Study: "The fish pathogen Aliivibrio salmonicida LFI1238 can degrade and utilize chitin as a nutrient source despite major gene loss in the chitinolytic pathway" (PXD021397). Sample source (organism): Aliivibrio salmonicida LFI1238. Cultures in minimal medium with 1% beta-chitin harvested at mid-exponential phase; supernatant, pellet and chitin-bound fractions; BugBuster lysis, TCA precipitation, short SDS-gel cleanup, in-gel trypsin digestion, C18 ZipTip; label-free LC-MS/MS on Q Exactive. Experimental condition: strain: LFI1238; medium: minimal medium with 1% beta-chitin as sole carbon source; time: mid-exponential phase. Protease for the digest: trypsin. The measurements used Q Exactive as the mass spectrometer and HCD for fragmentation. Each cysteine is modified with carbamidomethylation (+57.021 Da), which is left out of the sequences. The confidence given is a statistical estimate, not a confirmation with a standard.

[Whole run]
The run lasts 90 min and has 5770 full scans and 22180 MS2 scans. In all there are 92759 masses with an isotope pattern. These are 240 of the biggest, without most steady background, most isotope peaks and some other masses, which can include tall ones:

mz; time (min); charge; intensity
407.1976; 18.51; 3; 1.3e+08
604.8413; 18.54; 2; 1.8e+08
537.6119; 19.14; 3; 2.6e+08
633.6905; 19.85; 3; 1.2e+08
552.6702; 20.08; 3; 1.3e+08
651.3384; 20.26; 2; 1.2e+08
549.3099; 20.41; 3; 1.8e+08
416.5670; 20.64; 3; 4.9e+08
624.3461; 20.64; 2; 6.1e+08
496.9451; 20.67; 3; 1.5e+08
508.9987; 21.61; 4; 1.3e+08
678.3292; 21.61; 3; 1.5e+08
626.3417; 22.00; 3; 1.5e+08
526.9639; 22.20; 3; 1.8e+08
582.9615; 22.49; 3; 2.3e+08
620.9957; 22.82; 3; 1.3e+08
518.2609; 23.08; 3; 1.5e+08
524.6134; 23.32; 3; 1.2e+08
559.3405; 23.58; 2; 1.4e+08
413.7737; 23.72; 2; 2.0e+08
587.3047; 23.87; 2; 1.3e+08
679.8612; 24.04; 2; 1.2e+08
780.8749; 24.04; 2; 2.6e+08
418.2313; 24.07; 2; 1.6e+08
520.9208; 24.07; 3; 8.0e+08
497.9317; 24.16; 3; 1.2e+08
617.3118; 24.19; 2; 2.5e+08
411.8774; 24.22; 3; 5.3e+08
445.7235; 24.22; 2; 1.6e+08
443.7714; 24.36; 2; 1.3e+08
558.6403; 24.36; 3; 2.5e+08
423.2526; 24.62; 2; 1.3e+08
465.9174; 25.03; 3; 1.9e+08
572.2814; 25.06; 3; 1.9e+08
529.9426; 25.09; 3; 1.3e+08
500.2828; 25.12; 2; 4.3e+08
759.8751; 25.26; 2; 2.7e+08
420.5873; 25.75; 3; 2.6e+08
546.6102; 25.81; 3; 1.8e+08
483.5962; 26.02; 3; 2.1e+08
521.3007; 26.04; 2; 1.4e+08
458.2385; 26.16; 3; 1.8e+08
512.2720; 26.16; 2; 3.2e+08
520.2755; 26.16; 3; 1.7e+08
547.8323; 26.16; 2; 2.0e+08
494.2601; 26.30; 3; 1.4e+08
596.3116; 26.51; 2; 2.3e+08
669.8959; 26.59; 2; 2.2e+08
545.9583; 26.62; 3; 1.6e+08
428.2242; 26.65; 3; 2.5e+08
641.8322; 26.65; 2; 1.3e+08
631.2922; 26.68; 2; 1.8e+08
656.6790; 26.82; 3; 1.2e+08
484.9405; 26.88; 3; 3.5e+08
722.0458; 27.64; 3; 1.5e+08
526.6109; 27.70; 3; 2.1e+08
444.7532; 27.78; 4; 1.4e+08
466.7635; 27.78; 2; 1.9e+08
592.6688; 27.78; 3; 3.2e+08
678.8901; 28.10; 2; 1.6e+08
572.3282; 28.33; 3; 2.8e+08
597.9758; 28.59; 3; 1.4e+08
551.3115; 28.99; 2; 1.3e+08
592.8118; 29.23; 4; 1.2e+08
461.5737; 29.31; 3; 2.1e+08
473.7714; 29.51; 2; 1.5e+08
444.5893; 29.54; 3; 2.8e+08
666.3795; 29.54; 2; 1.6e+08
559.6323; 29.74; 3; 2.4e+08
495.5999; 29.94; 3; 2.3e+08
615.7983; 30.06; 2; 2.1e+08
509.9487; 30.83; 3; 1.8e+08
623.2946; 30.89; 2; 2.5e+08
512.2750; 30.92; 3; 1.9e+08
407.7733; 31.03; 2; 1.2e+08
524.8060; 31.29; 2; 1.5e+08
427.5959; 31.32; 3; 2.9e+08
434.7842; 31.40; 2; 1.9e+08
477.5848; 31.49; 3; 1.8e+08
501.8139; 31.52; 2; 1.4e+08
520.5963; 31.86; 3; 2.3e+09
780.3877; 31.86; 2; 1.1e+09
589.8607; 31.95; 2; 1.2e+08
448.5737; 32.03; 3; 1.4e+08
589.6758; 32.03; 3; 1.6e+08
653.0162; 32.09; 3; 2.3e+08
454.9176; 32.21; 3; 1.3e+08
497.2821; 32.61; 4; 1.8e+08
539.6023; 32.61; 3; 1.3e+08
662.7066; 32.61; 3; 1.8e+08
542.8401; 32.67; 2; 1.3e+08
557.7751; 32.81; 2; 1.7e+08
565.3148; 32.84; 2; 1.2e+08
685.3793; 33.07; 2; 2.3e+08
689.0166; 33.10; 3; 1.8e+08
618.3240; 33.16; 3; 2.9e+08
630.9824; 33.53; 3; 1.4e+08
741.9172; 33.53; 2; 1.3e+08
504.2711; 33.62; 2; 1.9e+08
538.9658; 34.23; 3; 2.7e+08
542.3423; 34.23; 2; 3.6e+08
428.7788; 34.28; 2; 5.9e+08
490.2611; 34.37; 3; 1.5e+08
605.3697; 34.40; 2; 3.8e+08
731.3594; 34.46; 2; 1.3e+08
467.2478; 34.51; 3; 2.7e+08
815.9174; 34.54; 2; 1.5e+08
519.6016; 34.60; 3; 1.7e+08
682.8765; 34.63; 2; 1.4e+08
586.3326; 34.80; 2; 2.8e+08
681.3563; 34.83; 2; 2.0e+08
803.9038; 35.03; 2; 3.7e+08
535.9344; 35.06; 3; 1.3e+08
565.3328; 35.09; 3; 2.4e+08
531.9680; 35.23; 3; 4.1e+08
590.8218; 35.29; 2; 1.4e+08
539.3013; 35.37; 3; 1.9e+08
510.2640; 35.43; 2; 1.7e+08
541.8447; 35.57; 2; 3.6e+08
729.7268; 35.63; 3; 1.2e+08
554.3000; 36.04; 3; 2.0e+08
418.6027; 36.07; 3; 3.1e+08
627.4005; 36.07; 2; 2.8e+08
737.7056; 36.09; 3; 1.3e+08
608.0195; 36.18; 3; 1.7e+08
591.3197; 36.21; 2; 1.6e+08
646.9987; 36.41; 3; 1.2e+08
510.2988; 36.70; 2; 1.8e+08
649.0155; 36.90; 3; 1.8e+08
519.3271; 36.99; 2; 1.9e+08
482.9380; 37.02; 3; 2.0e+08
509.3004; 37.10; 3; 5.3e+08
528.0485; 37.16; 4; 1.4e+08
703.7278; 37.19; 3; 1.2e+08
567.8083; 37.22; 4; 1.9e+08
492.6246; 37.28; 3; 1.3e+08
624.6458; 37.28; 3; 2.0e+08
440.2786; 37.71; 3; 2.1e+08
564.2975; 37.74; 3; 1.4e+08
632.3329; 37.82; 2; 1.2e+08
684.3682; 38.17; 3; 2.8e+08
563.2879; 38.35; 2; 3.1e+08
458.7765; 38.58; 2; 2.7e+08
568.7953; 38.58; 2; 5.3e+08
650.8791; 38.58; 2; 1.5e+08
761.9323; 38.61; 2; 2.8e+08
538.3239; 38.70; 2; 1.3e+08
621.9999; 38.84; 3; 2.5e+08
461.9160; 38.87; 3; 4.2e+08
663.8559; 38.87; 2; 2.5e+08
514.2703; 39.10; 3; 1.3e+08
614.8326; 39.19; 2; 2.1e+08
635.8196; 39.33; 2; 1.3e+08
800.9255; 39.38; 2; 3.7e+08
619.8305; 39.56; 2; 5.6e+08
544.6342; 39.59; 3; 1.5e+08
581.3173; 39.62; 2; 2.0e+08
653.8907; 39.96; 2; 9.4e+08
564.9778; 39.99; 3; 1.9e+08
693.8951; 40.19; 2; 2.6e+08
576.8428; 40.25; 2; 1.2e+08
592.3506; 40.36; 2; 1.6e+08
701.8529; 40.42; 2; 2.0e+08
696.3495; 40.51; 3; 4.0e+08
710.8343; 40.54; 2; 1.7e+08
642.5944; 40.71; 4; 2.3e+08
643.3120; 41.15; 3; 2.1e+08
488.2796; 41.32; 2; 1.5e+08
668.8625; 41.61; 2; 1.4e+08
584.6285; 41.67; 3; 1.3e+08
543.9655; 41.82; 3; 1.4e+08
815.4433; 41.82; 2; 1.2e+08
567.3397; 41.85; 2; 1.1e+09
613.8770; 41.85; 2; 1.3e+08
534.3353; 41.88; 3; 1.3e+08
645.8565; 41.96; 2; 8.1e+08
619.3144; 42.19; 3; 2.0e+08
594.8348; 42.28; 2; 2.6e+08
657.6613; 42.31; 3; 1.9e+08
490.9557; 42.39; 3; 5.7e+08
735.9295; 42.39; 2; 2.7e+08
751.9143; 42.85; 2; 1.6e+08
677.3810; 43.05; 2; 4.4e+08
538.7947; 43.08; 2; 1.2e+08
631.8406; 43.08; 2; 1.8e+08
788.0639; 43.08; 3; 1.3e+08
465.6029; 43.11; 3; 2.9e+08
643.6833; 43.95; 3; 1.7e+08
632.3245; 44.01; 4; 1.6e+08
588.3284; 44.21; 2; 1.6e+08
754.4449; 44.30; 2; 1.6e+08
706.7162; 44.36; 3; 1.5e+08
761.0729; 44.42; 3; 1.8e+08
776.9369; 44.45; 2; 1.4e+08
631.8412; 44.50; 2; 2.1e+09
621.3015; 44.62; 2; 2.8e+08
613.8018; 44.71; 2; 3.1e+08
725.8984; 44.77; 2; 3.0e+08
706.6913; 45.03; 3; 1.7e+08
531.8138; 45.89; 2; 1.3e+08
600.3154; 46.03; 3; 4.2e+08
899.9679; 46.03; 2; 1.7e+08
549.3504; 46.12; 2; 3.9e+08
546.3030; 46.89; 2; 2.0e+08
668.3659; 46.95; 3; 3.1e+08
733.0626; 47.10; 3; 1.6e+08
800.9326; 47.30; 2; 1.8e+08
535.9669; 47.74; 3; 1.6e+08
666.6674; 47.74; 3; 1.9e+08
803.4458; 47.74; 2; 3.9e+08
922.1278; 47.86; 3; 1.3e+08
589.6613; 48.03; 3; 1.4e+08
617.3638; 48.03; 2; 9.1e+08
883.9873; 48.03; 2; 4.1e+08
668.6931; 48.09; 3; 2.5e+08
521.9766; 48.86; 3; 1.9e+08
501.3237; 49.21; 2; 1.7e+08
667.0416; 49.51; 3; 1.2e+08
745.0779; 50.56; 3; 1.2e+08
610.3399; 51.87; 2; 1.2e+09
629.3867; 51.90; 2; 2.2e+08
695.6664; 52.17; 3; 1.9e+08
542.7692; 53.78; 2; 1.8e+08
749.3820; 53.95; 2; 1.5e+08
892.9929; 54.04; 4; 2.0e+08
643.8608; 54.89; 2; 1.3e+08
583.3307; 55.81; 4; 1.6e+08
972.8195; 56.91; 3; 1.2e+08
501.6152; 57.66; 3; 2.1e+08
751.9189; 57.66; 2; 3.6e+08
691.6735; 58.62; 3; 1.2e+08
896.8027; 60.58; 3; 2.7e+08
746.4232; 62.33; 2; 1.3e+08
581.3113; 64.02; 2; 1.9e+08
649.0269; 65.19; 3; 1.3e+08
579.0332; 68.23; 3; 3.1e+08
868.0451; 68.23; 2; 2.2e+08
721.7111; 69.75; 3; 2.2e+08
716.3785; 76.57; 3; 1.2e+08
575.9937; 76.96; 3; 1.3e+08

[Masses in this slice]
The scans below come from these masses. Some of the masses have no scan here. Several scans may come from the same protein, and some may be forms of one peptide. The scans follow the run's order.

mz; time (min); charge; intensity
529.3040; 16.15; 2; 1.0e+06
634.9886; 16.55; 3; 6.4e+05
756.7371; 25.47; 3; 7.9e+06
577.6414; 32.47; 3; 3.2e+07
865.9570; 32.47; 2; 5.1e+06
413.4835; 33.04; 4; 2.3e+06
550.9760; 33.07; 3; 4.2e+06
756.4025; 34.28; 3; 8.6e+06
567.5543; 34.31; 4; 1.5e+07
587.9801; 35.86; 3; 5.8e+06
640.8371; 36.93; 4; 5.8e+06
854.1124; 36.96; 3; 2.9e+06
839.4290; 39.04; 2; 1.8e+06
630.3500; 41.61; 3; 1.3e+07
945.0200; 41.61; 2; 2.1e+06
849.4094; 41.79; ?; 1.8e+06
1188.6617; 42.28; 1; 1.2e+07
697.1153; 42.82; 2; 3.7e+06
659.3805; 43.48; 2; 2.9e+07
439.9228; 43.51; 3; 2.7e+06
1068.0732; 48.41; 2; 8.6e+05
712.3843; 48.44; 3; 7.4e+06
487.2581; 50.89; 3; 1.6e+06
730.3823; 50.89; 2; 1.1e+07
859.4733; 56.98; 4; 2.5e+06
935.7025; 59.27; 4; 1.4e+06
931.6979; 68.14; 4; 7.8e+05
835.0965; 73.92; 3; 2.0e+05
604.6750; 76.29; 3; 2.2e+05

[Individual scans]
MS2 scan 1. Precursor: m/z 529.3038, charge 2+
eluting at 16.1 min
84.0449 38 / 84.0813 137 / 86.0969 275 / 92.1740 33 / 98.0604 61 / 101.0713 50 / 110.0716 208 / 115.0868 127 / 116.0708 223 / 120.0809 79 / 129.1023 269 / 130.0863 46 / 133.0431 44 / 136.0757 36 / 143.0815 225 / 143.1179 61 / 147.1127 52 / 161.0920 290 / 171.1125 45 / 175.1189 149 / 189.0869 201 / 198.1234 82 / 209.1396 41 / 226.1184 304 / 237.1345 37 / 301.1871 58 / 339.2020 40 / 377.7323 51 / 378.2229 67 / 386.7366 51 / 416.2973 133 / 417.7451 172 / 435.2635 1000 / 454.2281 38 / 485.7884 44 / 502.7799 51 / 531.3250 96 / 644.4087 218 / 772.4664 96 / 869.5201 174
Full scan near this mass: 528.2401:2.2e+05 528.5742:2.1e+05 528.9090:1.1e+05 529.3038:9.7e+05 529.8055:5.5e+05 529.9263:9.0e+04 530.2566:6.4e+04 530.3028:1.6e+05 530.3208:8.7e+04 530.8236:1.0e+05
Plausible peptides:
1) STPQLDKLR, secure, 99%
Annotation: 175.12 (y(1)); 416.30 (y(3)); 531.33 (y(4)); 644.41 (y(5)); 772.47 (y(6)); 386.74 (y(6)^2); 869.52 (y(7)); 435.26 (y(7)^2); 485.79 (y(8)^2); 189.09 (b(2)); 377.73 (y(6)-H2O^2); 378.22 (y(6)-NH3^2); 161.09 (a(2)); 198.12 (PQ-CO internal); 226.12 (PQ internal); 339.20 (PQL internal); 454.23 (PQLD internal); 84.04 (Q-NH3 immonium); 84.08 (K-NH3 immonium); 86.10 (L/I immonium); 101.07 (Q immonium)

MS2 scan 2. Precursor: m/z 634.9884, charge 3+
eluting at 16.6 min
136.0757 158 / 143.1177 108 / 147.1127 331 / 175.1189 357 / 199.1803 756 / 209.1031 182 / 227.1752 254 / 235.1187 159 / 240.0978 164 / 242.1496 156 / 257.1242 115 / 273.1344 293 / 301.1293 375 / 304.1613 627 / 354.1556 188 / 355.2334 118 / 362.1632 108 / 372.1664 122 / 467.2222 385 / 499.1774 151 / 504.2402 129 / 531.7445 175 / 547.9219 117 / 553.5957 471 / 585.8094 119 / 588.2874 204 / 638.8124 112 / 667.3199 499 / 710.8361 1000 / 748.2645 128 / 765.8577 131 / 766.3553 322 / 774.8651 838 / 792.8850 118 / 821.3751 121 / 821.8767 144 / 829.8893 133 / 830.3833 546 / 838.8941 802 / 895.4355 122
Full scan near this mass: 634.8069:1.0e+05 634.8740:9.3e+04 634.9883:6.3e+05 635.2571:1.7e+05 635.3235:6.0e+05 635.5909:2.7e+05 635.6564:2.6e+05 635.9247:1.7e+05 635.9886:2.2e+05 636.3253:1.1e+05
Plausible peptides:
1) LLQQSGTLESRGEAEER, secure, 99%
Annotation: 175.12 (y(1)); 304.16 (y(2)); 504.24 (y(4)); 467.22 (y(8)^2); 531.74 (y(9)^2); 588.29 (y(10)^2); 638.81 (y(11)^2); 667.32 (y(12)^2); 710.84 (y(13)^2); 774.87 (y(14)^2); 838.89 (y(15)^2); 895.44 (y(16)^2); 227.18 (b(2)); 355.23 (b(3)); 765.86 (y(14)-H2O^2); 766.36 (y(14)-NH3^2); 829.89 (y(15)-H2O^2); 830.38 (y(15)-NH3^2); 199.18 (a(2)); 242.15 (LQ internal); 257.12 (QQ internal)

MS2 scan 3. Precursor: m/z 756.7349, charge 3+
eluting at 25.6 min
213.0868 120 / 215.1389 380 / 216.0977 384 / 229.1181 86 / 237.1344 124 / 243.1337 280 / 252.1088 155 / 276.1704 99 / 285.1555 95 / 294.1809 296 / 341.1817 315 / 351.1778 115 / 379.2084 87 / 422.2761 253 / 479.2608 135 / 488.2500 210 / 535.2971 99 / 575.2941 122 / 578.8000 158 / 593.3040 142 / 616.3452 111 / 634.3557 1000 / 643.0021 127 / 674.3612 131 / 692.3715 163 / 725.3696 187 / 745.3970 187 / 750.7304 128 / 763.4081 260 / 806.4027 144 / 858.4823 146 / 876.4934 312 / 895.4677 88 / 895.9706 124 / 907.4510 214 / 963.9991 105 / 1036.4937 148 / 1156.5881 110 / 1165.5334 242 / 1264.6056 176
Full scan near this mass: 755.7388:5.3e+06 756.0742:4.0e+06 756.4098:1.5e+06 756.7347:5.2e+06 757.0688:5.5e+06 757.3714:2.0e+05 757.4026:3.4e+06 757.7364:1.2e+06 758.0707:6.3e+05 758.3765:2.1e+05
Plausible peptides:
1) ELVHNVALKVEETGDPDKFK, secure, 99%
Annotation: 294.18 (y(2)); 422.28 (y(3)); 634.36 (y(5)); 806.40 (y(7)); 907.45 (y(8)); 1036.49 (y(9)); 1165.53 (y(10)); 1264.61 (y(11)); 895.47 (y(16)^2); 964.00 (y(17)^2); 643.00 (y(17)^3); 243.13 (b(2)); 479.26 (b(4)); 593.30 (b(5)); 692.37 (b(6)); 763.41 (b(7)); 876.49 (b(8)); 276.17 (y(2)-H2O); 616.35 (y(5)-H2O); 575.29 (b(5)-H2O); 674.36 (b(6)-H2O); 745.40 (b(7)-H2O); 858.48 (b(8)-H2O); 215.14 (a(2)); 750.73 (parent-H2O^3); 213.09 (DP internal); 229.12 (VE internal); 237.13 (VH internal); 252.11 (HN internal); 285.16 (NVA internal); 341.18 (PDK internal); 351.18 (VHN internal); 488.25 (PDKF internal); 895.97 (y(16)^2 iso1)

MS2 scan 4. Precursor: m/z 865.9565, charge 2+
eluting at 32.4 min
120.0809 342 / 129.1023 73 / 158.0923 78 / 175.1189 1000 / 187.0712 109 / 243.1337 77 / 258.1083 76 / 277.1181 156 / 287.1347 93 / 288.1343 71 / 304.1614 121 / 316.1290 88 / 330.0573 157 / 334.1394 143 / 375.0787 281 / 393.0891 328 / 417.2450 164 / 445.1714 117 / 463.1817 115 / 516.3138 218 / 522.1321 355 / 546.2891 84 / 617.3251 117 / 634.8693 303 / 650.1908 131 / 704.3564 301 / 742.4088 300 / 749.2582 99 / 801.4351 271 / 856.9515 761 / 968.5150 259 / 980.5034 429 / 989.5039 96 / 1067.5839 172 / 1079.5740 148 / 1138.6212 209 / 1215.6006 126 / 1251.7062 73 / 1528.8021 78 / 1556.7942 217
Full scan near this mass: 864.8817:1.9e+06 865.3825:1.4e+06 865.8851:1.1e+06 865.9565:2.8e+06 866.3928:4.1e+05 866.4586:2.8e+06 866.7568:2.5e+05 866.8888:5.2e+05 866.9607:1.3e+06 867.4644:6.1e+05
Plausible peptides:
1) EGFELAVSRPEVIER, secure, 99%
Annotation: 175.12 (y(1)); 304.16 (y(2)); 417.25 (y(3)); 516.31 (y(4)); 742.41 (y(6)); 634.87 (y(11)^2); 801.44 (y(14)^2); 187.07 (b(2)); 334.14 (b(3)); 463.18 (b(4)); 989.50 (b(9)); 1215.60 (b(11)); 1556.79 (b(14)); 158.09 (y(1)-NH3); 287.13 (y(2)-NH3); 968.52 (y(8)-NH3); 1067.58 (y(9)-NH3); 1138.62 (y(10)-NH3); 1251.71 (y(11)-NH3); 316.13 (b(3)-H2O); 445.17 (b(4)-H2O); 1528.80 (a(14)); 856.95 (parent-H2O^2); 243.13 (EL internal); 277.12 (FE internal); 120.08 (F immonium)

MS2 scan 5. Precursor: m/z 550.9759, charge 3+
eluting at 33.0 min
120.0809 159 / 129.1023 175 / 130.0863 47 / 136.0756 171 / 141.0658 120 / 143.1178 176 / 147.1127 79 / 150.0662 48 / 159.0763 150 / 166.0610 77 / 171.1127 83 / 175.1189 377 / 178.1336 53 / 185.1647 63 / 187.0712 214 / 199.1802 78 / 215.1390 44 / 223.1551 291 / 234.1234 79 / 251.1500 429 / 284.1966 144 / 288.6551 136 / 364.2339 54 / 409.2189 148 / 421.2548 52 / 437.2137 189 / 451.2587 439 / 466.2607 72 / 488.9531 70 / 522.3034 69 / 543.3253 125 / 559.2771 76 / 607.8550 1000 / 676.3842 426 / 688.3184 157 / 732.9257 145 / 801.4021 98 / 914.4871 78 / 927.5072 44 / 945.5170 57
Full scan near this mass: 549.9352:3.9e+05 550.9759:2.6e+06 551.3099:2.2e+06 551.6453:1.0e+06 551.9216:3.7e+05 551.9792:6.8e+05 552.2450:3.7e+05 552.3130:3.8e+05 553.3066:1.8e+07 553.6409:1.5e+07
Plausible peptides:
1) GELHLGILIENMRR, probable, 90%
Annotation: 175.12 (y(1)); 288.66 (y(4)^2); 466.26 (y(7)^2); 607.86 (y(10)^2); 676.38 (y(11)^2); 451.26 (y(11)^3); 732.93 (y(12)^2); 488.95 (y(12)^3); 187.07 (b(2)); 437.21 (b(4)); 559.28 (y(4)-NH3); 688.32 (y(5)-NH3); 801.40 (y(6)-NH3); 914.49 (y(7)-NH3); 159.08 (a(2)); 409.22 (a(4)); 143.12 (LG-CO internal); 171.11 (LG internal); 223.16 (LH-CO internal); 251.15 (LH internal); 284.20 (LGI internal); 364.23 (LHL internal); 421.25 (LHLG internal)

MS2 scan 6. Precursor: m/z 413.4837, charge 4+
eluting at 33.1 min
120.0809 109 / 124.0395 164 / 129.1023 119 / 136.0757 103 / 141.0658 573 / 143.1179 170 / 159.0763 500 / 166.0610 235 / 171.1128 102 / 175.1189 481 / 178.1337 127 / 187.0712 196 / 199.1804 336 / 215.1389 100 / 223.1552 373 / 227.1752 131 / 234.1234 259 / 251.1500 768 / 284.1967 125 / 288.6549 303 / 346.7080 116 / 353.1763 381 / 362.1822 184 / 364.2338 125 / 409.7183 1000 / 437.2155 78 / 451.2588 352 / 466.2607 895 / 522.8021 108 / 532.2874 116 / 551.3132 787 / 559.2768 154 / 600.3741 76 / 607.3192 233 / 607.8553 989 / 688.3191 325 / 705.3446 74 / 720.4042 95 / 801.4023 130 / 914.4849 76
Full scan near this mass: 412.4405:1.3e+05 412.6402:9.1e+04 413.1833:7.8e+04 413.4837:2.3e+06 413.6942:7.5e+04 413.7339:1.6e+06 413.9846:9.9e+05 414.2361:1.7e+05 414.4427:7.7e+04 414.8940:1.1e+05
Same neutral mass as scan 5, in a different charge state and at about the same time. The peaks in common include that scan's b(2), b(4), y(1), y(4)^2, y(7)^2, y(10)^2 and y(11)^3.
Plausible peptides:
1) GELHLGILIENMRR, secure, 99%
Annotation: 175.12 (y(1)); 288.65 (y(4)^2); 705.34 (y(5)); 353.18 (y(5)^2); 409.72 (y(6)^2); 466.26 (y(7)^2); 522.80 (y(8)^2); 551.31 (y(9)^2); 607.86 (y(10)^2); 451.26 (y(11)^3); 187.07 (b(2)); 437.22 (b(4)); 607.32 (b(6)); 720.40 (b(7)); 559.28 (y(4)-NH3); 688.32 (y(5)-NH3); 801.40 (y(6)-NH3); 914.48 (y(7)-NH3); 532.29 (b(5)-H2O); 159.08 (a(2)); 143.12 (LG-CO internal); 171.11 (LG internal); 199.18 (IL-CO internal); 223.16 (LH-CO internal); 227.18 (IL internal); 251.15 (LH internal); 284.20 (LGI internal); 364.23 (LHL internal)

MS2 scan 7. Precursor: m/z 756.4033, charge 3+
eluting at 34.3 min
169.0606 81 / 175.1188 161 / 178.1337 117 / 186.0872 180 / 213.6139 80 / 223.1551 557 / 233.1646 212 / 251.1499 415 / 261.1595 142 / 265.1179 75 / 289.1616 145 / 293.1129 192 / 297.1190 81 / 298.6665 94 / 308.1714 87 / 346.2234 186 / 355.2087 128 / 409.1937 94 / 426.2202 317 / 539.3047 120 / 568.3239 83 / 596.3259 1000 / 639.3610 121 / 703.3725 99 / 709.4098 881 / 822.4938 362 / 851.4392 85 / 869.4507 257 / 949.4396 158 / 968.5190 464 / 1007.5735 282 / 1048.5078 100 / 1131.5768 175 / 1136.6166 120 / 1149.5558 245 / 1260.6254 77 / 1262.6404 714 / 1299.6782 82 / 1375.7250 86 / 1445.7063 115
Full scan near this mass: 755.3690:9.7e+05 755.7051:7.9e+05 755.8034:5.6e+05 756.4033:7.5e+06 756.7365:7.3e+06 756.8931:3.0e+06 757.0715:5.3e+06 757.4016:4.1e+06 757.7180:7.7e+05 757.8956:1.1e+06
Plausible peptides:
1) LFLGHATEVYEGQIIGIHNR, secure, 99%
Annotation: 175.12 (y(1)); 289.16 (y(2)); 426.22 (y(3)); 213.61 (y(3)^2); 539.30 (y(4)); 596.33 (y(5)); 298.67 (y(5)^2); 709.41 (y(6)); 355.21 (y(6)^2); 822.49 (y(7)); 1007.57 (y(9)); 1136.62 (y(10)); 1299.68 (y(11)); 261.16 (b(2)); 568.32 (b(5)); 639.36 (b(6)); 869.45 (b(8)); 968.52 (b(9)); 1131.58 (b(10)); 1260.63 (b(11)); 1445.71 (b(13)); 409.19 (y(3)-NH3); 851.44 (b(8)-H2O); 233.16 (a(2)); 186.09 (GQ internal); 223.16 (IH-CO internal); 251.15 (IH internal); 265.12 (YE-CO internal); 293.11 (YE internal); 308.17 (LGH internal)

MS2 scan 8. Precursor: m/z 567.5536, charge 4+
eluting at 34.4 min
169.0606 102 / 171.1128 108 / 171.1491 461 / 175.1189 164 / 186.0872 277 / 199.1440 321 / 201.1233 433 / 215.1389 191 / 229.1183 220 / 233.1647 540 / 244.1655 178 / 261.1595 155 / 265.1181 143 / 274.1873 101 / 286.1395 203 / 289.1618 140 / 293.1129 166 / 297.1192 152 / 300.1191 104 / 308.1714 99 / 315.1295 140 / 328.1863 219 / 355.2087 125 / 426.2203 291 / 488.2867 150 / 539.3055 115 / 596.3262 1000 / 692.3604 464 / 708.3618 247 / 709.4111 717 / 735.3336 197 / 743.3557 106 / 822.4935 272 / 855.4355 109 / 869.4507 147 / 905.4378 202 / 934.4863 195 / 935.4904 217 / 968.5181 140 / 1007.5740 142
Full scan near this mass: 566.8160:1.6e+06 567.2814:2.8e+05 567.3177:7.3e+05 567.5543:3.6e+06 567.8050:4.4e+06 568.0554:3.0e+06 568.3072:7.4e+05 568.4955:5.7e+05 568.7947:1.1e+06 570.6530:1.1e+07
The same neutral mass as scan 7, in a different charge state and at about the same time. Shared peaks include that scan's y(2), y(3), y(4), y(5), y(6), y(6)^2, y(7) and y(9).
Plausible peptides:
1) LFLGHATEVYEGQIIGIHNR, secure, 99%
Annotation: 175.12 (y(1)); 289.16 (y(2)); 426.22 (y(3)); 539.31 (y(4)); 596.33 (y(5)); 709.41 (y(6)); 355.21 (y(6)^2); 822.49 (y(7)); 1007.57 (y(9)); 261.16 (b(2)); 869.45 (b(8)); 968.52 (b(9)); 233.16 (a(2)); 171.11 (LG internal); 186.09 (GQ internal); 201.12 (EV-CO internal); 229.12 (EV internal); 265.12 (YE-CO internal); 293.11 (YE internal); 297.12 (EGQ-H2O internal); 308.17 (LGH internal); 315.13 (EGQ internal)

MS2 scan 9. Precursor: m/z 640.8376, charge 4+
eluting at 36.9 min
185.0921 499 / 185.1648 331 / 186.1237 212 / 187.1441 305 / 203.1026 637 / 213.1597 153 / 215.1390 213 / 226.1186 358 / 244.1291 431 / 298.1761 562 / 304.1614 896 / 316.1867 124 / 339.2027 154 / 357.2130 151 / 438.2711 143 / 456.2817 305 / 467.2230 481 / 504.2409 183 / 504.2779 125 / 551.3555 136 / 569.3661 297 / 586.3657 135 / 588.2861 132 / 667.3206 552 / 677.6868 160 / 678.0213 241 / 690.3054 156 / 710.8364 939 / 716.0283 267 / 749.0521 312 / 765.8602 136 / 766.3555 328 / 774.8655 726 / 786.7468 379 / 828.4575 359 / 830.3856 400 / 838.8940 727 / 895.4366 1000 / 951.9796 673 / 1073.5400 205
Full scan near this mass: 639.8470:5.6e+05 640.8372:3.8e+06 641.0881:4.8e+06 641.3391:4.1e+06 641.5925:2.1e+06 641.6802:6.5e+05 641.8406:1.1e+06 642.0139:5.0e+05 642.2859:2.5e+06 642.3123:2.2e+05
Against scan 2, the neutral mass is about 657.38 Da heavier. Shared peaks include scan 2's y(4), y(8)^2, y(10)^2, y(12)^2, y(13)^2, y(14)^2, y(15)^2 and y(16)^2.
Plausible peptides:
1) TTLVDKLLQQSGTLESRGEAEER, secure, 99%
Annotation: 304.16 (y(2)); 504.24 (y(4)); 690.31 (y(6)); 467.22 (y(8)^2); 588.29 (y(10)^2); 667.32 (y(12)^2); 710.84 (y(13)^2); 774.87 (y(14)^2); 838.89 (y(15)^2); 895.44 (y(16)^2); 951.98 (y(17)^2); 677.69 (y(18)^3); 1073.54 (y(19)^2); 716.03 (y(19)^3); 749.05 (y(20)^3); 786.75 (y(21)^3); 203.10 (b(2)); 316.19 (b(3)); 765.86 (y(14)-H2O^2); 766.36 (y(14)-NH3^2); 830.39 (y(15)-NH3^2); 185.09 (b(2)-H2O); 298.18 (b(3)-H2O); 185.16 (LV-CO internal); 187.14 (TL-CO internal); 213.16 (LV internal); 215.14 (TL internal); 244.13 (DK internal); 357.21 (DKL internal); 456.28 (LVDK internal); 678.02 (y(18)^3 iso1)

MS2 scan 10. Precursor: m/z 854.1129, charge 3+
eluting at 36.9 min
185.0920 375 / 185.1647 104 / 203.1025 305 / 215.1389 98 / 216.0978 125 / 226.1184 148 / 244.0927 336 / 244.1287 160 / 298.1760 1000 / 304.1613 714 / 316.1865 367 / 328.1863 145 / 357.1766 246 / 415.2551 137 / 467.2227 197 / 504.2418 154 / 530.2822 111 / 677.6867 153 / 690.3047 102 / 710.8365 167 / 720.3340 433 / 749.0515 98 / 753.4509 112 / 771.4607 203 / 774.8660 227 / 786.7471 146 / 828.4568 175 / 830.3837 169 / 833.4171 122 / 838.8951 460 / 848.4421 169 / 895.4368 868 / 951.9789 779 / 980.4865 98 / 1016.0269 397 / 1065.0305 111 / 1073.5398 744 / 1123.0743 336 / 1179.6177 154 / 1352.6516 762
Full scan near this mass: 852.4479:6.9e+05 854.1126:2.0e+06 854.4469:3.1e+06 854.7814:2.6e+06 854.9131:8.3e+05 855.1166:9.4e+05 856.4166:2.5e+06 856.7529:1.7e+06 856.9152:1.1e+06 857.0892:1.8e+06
Same neutral mass as scan 9, in a different charge state and at about the same time. Recurring here: scan 9's y(13)^2, y(14)^2, y(15)^2, y(16)^2, y(17)^2, y(19)^2, y(20)^3 and y(21)^3.
Plausible peptides:
1) TTLVDKLLQQSGTLESRGEAEER, secure, 99%
Annotation: 304.16 (y(2)); 504.24 (y(4)); 690.30 (y(6)); 467.22 (y(8)^2); 710.84 (y(13)^2); 774.87 (y(14)^2); 838.90 (y(15)^2); 895.44 (y(16)^2); 951.98 (y(17)^2); 1016.03 (y(18)^2); 1073.54 (y(19)^2); 1123.07 (y(20)^2); 749.05 (y(20)^3); 1179.62 (y(21)^2); 786.75 (y(21)^3); 203.10 (b(2)); 316.19 (b(3)); 415.26 (b(4)); 530.28 (b(5)); 771.46 (b(7)); 830.38 (y(15)-NH3^2); 1065.03 (y(19)-NH3^2); 185.09 (b(2)-H2O); 298.18 (b(3)-H2O); 753.45 (b(7)-H2O); 848.44 (parent-NH3^3); 215.14 (TL internal); 216.10 (QS internal); 244.13 (DK internal); 328.19 (LVD internal)

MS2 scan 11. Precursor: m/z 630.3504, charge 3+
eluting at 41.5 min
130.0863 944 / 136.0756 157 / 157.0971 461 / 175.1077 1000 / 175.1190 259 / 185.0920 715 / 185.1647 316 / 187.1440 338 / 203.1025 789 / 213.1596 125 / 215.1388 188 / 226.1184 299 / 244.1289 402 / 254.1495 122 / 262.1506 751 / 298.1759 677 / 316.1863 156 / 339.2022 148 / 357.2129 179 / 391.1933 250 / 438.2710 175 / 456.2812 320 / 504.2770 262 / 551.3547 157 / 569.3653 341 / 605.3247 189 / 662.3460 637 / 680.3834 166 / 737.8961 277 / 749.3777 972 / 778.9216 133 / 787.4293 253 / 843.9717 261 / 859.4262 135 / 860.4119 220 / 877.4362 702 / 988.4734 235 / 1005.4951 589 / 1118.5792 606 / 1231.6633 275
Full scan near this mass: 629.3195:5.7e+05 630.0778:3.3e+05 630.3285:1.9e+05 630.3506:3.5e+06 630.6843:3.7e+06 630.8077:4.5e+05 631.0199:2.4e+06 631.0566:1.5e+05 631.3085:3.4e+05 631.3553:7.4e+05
Compared with scan 10, the neutral mass is about 671.29 Da lighter. The peaks in common include scan 10's b(2) and b(3). Moved by the same mass, divided by the ion's charge: that scan's y(18)^2 to 680.38 (y(12)^2 here), y(19)^2 to 737.90 (y(13)^2 here), y(20)^2 to 787.43 (y(14)^2 here), y(21)^2 to 843.97 (y(15)^2 here).
Plausible peptides:
1) TTLVDKLLQQSGTLESR, secure, 99%
Annotation: 175.12 (y(1)); 262.15 (y(2)); 391.19 (y(3)); 504.28 (y(4)); 605.32 (y(5)); 662.35 (y(6)); 749.38 (y(7)); 877.44 (y(8)); 1005.50 (y(9)); 1118.58 (y(10)); 1231.66 (y(11)); 680.38 (y(12)^2); 737.90 (y(13)^2); 787.43 (y(14)^2); 843.97 (y(15)^2); 203.10 (b(2)); 316.19 (b(3)); 244.13 (y(4)-NH3^2); 859.43 (y(8)-H2O); 860.41 (y(8)-NH3); 988.47 (y(9)-NH3); 778.92 (y(14)-NH3^2); 185.09 (b(2)-H2O); 298.18 (b(3)-H2O); 175.11 (a(2)); 185.16 (LV-CO internal); 187.14 (TL-CO internal); 213.16 (LV internal); 215.14 (TL internal); 357.21 (DKL internal); 456.28 (LVDK internal)

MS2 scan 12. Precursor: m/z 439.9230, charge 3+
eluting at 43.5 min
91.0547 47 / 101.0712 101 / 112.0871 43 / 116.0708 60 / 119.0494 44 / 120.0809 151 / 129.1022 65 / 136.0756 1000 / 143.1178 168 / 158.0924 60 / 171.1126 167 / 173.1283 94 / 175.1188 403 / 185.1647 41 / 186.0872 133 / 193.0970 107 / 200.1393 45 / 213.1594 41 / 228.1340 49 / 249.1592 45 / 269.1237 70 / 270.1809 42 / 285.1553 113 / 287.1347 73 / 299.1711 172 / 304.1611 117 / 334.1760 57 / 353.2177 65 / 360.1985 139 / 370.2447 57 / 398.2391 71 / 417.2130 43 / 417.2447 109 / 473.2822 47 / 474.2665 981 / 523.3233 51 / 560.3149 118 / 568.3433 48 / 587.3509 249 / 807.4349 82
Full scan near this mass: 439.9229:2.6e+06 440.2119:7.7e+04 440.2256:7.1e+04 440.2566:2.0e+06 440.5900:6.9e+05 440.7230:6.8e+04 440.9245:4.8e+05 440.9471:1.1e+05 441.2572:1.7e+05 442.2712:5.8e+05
Plausible peptides:
1) IGQVLGYLGLER, secure, 99%
Annotation: 175.12 (y(1)); 304.16 (y(2)); 417.24 (y(3)); 474.27 (y(4)); 587.35 (y(5)); 807.43 (y(7)); 171.11 (b(2)); 299.17 (b(3)); 398.24 (b(4)); 568.34 (b(6)); 158.09 (y(1)-NH3); 287.13 (y(2)-NH3); 143.12 (a(2)); 370.24 (a(4)); 185.16 (VL-CO internal); 186.09 (GQ internal); 200.14 (QV-CO internal); 213.16 (VL internal); 228.13 (QV internal); 270.18 (VLG internal); 285.16 (GQV internal); 334.18 (LGY internal); 101.07 (Q immonium); 112.09 (R-NH3 immonium); 136.08 (Y immonium)

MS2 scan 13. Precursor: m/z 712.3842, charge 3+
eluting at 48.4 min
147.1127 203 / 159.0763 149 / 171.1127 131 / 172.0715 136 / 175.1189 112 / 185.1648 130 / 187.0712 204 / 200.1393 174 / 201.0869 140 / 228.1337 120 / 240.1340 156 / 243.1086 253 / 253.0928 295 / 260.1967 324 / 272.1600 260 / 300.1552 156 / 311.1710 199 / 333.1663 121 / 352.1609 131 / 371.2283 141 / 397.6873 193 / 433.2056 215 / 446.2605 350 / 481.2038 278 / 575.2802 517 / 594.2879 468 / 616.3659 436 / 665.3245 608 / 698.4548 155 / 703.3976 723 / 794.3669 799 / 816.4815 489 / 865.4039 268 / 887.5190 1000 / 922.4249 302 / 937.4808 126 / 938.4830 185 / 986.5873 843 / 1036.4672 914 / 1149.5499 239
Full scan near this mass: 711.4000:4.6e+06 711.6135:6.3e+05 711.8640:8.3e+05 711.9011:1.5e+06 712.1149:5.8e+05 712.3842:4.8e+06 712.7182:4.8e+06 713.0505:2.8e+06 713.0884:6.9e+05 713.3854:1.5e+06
Plausible peptides:
1) HDVELAEAGNIVAISGLGELK, secure, 99%
Annotation: 147.11 (y(1)); 260.20 (y(2)); 446.26 (y(4)); 616.37 (y(6)); 703.40 (y(7)); 816.48 (y(8)); 887.52 (y(9)); 986.59 (y(10)); 253.09 (b(2)); 352.16 (b(3)); 481.20 (b(4)); 594.29 (b(5)); 665.32 (b(6)); 333.17 (b(6)^2); 794.37 (b(7)); 397.69 (b(7)^2); 865.40 (b(8)); 433.21 (b(8)^2); 922.42 (b(9)); 1036.47 (b(10)); 1149.55 (b(11)); 575.28 (b(11)^2); 938.48 (b(19)^2); 371.23 (y(3)-H2O); 159.08 (GE-CO internal); 171.11 (VA internal); 172.07 (GN internal); 187.07 (GE internal); 200.14 (NI-CO internal); 201.09 (AE internal); 228.13 (NI internal); 243.11 (AGN internal); 272.16 (AIS internal); 300.16 (LGE internal)

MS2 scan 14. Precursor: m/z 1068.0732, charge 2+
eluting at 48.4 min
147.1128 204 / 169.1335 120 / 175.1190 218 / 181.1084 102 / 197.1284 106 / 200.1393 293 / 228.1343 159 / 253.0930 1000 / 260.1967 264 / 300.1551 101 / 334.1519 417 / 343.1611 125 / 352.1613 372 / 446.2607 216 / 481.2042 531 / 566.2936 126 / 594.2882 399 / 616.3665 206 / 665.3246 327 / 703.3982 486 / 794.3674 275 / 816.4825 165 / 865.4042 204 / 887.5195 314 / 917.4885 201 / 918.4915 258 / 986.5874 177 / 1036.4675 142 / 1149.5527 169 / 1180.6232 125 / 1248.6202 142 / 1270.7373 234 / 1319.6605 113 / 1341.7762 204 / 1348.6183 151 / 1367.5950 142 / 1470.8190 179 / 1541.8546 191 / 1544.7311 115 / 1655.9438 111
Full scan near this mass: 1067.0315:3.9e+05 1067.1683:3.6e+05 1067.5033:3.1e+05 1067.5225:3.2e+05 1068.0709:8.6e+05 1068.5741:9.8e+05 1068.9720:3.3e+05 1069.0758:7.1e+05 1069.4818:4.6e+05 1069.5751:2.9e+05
Same neutral mass as scan 13, in a different charge state and at about the same time. Recurring here: that scan's y(1), y(2), y(4), y(6), y(7), y(8), y(9) and y(10).
Plausible peptides:
1) HDVELAEAGNIVAISGLGELK, secure, 99%
Annotation: 147.11 (y(1)); 260.20 (y(2)); 446.26 (y(4)); 616.37 (y(6)); 703.40 (y(7)); 816.48 (y(8)); 887.52 (y(9)); 986.59 (y(10)); 1270.74 (y(13)); 1341.78 (y(14)); 1470.82 (y(15)); 1541.85 (y(16)); 253.09 (b(2)); 352.16 (b(3)); 481.20 (b(4)); 594.29 (b(5)); 665.32 (b(6)); 794.37 (b(7)); 865.40 (b(8)); 1036.47 (b(10)); 1149.55 (b(11)); 1248.62 (b(12)); 1319.66 (b(13)); 334.15 (b(3)-H2O); 566.29 (a(5)); 200.14 (NI-CO internal); 228.13 (NI internal); 300.16 (LGE internal)

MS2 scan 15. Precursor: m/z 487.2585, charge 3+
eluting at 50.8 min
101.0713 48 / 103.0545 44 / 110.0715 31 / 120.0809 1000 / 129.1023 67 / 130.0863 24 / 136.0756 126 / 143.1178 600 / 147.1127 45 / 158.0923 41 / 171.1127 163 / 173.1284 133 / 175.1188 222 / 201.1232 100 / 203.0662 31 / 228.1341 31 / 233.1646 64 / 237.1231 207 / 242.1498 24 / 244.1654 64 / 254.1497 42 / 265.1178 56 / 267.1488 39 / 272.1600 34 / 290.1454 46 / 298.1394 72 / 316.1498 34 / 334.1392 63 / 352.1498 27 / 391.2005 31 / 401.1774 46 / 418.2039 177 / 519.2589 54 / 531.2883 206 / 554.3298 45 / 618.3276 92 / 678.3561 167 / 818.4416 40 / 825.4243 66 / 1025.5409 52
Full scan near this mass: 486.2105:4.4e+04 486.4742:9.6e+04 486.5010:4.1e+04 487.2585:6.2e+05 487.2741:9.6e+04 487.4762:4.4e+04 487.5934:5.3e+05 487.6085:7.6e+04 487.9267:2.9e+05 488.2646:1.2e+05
Plausible peptides:
1) AVTYSLFFLQDR, secure, 99%
Annotation: 175.12 (y(1)); 290.15 (y(2)); 418.20 (y(3)); 531.29 (y(4)); 678.36 (y(5)); 825.42 (y(6)); 1025.54 (y(8)); 171.11 (b(2)); 272.16 (b(3)); 158.09 (y(1)-NH3); 401.18 (y(3)-NH3); 254.15 (b(3)-H2O); 143.12 (a(2)); 244.17 (a(3)); 173.13 (VT-CO internal); 201.12 (VT internal); 237.12 (TY-CO internal); 242.15 (LQ internal); 265.12 (TY internal); 334.14 (TYS-H2O internal); 352.15 (TYS internal); 101.07 (Q immonium); 120.08 (F immonium); 136.08 (Y immonium)

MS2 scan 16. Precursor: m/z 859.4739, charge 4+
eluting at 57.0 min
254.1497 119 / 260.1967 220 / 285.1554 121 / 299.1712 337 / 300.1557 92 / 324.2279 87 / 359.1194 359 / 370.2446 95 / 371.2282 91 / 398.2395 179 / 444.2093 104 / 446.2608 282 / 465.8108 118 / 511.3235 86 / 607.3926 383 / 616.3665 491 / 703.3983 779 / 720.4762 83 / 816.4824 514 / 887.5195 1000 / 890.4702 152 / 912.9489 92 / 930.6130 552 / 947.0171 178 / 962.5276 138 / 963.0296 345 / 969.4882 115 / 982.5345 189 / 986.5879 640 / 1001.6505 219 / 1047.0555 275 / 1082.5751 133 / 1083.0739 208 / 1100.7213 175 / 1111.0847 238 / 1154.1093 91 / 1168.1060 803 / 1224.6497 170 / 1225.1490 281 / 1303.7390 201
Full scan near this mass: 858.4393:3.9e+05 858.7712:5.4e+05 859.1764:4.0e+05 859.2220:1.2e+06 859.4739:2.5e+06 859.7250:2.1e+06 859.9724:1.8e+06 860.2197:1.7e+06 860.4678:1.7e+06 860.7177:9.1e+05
Plausible peptides:
1) IGQVLGYLGLERHDVELAEAGNIVAISGLGELK with an M+1 precursor, secure, 99%
Annotation: 260.20 (y(2)); 446.26 (y(4)); 616.37 (y(6)); 703.40 (y(7)); 816.48 (y(8)); 887.52 (y(9)); 986.59 (y(10)); 299.17 (b(3)); 398.24 (b(4)); 511.32 (b(5)); 890.47 (b(16)^2); 947.02 (b(17)^2); 982.53 (b(18)^2); 1047.06 (b(19)^2); 1082.58 (b(20)^2); 1111.08 (b(21)^2); 1168.11 (b(22)^2); 1224.65 (b(23)^2); 371.23 (y(3)-H2O); 370.24 (a(4)); 285.16 (GQV internal); 300.16 (GLE internal); 1083.07 (b(20)^2 iso1); 1225.15 (b(23)^2 iso1)

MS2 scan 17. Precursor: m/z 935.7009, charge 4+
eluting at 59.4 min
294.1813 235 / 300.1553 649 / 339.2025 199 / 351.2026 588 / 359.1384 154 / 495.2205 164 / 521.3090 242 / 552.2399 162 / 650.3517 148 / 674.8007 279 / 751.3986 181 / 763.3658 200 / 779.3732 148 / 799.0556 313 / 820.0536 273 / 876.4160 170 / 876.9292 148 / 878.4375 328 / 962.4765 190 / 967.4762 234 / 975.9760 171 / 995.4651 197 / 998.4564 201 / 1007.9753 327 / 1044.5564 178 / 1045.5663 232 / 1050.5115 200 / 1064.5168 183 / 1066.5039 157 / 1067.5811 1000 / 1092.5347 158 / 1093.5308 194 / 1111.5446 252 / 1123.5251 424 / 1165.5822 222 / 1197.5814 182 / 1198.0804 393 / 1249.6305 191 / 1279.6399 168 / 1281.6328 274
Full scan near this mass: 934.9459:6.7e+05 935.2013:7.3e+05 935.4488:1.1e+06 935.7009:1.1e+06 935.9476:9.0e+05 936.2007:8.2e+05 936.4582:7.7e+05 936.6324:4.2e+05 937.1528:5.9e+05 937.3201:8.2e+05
Plausible peptides:
1) VDRPGARPEWVM(+15.99)DQVFDLFDNLGATDEQLDFK, probable, 90%
Annotation: 294.18 (y(2)); 650.35 (y(5)); 995.47 (y(8)); 1066.50 (y(9)); 1123.53 (y(10)); 763.37 (b(13)^2); 876.93 (b(15)^2); 1007.98 (b(17)^2); 1064.52 (b(18)^2); 876.42 (y(7)-H2O)

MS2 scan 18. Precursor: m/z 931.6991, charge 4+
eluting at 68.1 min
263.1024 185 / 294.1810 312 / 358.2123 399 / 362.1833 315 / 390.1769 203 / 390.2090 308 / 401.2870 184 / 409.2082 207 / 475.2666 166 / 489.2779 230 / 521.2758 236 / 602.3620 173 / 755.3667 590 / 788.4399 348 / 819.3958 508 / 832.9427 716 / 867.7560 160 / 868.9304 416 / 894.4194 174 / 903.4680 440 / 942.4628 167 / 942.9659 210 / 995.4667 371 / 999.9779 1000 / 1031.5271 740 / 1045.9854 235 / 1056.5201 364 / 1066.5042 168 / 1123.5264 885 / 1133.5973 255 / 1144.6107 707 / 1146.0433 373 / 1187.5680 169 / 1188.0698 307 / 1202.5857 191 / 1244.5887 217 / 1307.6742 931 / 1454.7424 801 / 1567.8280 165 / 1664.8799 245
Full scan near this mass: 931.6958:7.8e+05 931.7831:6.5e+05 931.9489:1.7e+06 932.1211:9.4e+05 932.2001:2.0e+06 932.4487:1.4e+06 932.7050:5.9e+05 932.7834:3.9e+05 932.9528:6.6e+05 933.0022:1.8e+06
Relative to scan 17, the neutral mass is about 16.01 Da lighter. The peaks in common include scan 17's y(2), y(8), y(9) and y(10). Moved by the same mass, divided by the ion's charge: scan 17's b(13)^2 to 755.37, b(15)^2 to 868.93, b(17)^2 to 999.98, b(18)^2 to 1056.52.
Plausible peptides:
1) VDRPGARPEWVMDQVFDLFDNLGATDEQLDFK, probable, 90%
Annotation: 294.18 (y(2)); 409.21 (y(3)); 894.42 (y(7)); 995.47 (y(8)); 1066.50 (y(9)); 1123.53 (y(10)); 755.37 (b(13)^2); 819.40 (b(14)^2); 868.93 (b(15)^2); 942.46 (b(16)^2); 999.98 (b(17)^2); 1056.52 (b(18)^2); 1187.57 (b(20)^2); 1244.59 (b(21)^2); 867.76 (b(22)^3); 942.97 (b(16)^2 iso1); 1188.07 (b(20)^2 iso1)

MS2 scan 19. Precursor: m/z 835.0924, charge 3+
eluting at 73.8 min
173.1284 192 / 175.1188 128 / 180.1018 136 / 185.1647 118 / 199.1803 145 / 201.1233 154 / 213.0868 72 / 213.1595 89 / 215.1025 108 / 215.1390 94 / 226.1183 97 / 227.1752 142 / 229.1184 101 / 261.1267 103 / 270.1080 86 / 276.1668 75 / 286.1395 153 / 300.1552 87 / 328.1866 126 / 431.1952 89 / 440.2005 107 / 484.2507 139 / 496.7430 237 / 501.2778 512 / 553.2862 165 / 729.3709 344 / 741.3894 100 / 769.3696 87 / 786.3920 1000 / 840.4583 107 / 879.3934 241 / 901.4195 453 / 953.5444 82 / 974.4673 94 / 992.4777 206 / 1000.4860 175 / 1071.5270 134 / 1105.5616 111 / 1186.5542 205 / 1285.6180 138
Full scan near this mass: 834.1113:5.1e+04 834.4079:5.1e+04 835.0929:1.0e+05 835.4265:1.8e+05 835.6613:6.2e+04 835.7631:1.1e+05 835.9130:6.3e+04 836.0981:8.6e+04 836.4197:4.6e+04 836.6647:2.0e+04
Plausible peptides:
1) IM(+15.99)SMVDSVLLIVDAVDGPMPQTR, probable, 95%
2) IMSM(+15.99)VDSVLLIVDAVDGPMPQTR, outside chance, 5%
The doubt is over which residue is modified.
Annotation under the best match: 175.12 (y(1)); 276.17 (y(2)); 501.28 (y(4)); 729.37 (y(6)); 786.39 (y(7)); 901.42 (y(8)); 1000.49 (y(9)); 1071.53 (y(10)); 1186.55 (y(11)); 1285.62 (y(12)); 261.13 (b(2)); 879.39 (b(8)); 992.48 (b(9)); 1105.56 (b(10)); 484.25 (y(4)-NH3); 769.37 (y(7)-NH3); 974.47 (b(9)-H2O); 185.16 (VL-CO internal); 199.18 (LL-CO internal); 213.16 (VL internal); 215.10 (VD internal); 226.12 (PQ internal); 227.18 (LL internal); 270.11 (DGP internal); 286.14 (VDA internal); 328.19 (IVD internal)

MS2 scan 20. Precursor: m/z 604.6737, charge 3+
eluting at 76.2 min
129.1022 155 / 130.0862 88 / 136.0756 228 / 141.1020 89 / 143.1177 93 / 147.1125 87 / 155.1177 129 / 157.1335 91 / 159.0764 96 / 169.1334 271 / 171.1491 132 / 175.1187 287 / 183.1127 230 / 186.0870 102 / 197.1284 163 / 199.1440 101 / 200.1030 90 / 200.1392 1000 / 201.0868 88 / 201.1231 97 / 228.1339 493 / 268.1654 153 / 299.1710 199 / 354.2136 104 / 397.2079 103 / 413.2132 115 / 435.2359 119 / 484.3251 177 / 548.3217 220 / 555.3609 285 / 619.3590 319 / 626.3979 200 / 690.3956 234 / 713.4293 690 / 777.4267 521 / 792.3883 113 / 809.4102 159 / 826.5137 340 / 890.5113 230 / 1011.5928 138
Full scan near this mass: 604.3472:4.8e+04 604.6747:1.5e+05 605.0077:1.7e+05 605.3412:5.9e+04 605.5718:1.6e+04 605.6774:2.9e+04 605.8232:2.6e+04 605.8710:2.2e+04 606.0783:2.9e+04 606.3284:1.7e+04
Plausible peptides: none found
Seems to contain ions of: NIANPVAQILSAALM(+15.99)LR [z=3] - 175.12 (y(1)); 228.13 (b(2)); 299.17 (b(3)); 413.21 (b(4)); 435.24 (y(3)); 548.32 (y(4)); 619.36 (y(5)); 690.40 (y(6)); 777.43 (y(7)); 890.51 (y(8))

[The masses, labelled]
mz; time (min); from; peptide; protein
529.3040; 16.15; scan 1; STPQLDKLR; bipA
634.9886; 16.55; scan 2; LLQQSGTLESRGEAEER; bipA
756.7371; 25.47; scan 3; ELVHNVALKVEETGDPDKFK; bipA
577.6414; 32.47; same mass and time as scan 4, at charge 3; EGFELAVSRPEVIER; bipA
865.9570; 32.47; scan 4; EGFELAVSRPEVIER; bipA
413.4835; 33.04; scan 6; GELHLGILIENMRR; bipA
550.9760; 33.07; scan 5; GELHLGILIENMRR; bipA
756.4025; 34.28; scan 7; LFLGHATEVYEGQIIGIHNR; bipA
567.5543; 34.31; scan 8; LFLGHATEVYEGQIIGIHNR; bipA
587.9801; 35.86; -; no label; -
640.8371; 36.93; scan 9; TTLVDKLLQQSGTLESRGEAEER; bipA
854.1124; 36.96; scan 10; TTLVDKLLQQSGTLESRGEAEER; bipA
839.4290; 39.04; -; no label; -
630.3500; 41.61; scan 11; TTLVDKLLQQSGTLESR; bipA
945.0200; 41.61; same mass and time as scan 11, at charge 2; TTLVDKLLQQSGTLESR; bipA
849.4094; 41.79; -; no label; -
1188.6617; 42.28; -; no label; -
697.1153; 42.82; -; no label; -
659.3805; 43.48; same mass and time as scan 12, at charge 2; IGQVLGYLGLER; bipA
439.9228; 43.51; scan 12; IGQVLGYLGLER; bipA
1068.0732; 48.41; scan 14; HDVELAEAGNIVAISGLGELK; bipA
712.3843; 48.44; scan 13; HDVELAEAGNIVAISGLGELK; bipA
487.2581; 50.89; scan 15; AVTYSLFFLQDR; bipA
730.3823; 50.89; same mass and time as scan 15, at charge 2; AVTYSLFFLQDR; bipA
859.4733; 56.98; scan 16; IGQVLGYLGLERHDVELAEAGNIVAISGLGELK with an M+1 precursor; bipA
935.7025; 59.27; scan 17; VDRPGARPEWVM(+15.99)DQVFDLFDNLGATDEQLDFK; bipA
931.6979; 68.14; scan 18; VDRPGARPEWVMDQVFDLFDNLGATDEQLDFK; bipA
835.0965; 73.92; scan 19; IM(+15.99)SMVDSVLLIVDAVDGPMPQTR (site uncertain); bipA
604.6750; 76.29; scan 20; no label; -

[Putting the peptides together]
- Scans 1, 2, 3, 4, 5, 6, 7, 8, 9, 10, 11, 12, 13, 14, 15, 16, 17, 18 and 19: 14 peptides of Large ribosomal subunit assembly factor BipA (bipA, B6EGQ8). These scans cover residues 2-10, 23-45, 92-114, 134-165, 255-287, 342-361, 366-394, 500-511 and 514-533 of its 609 residues.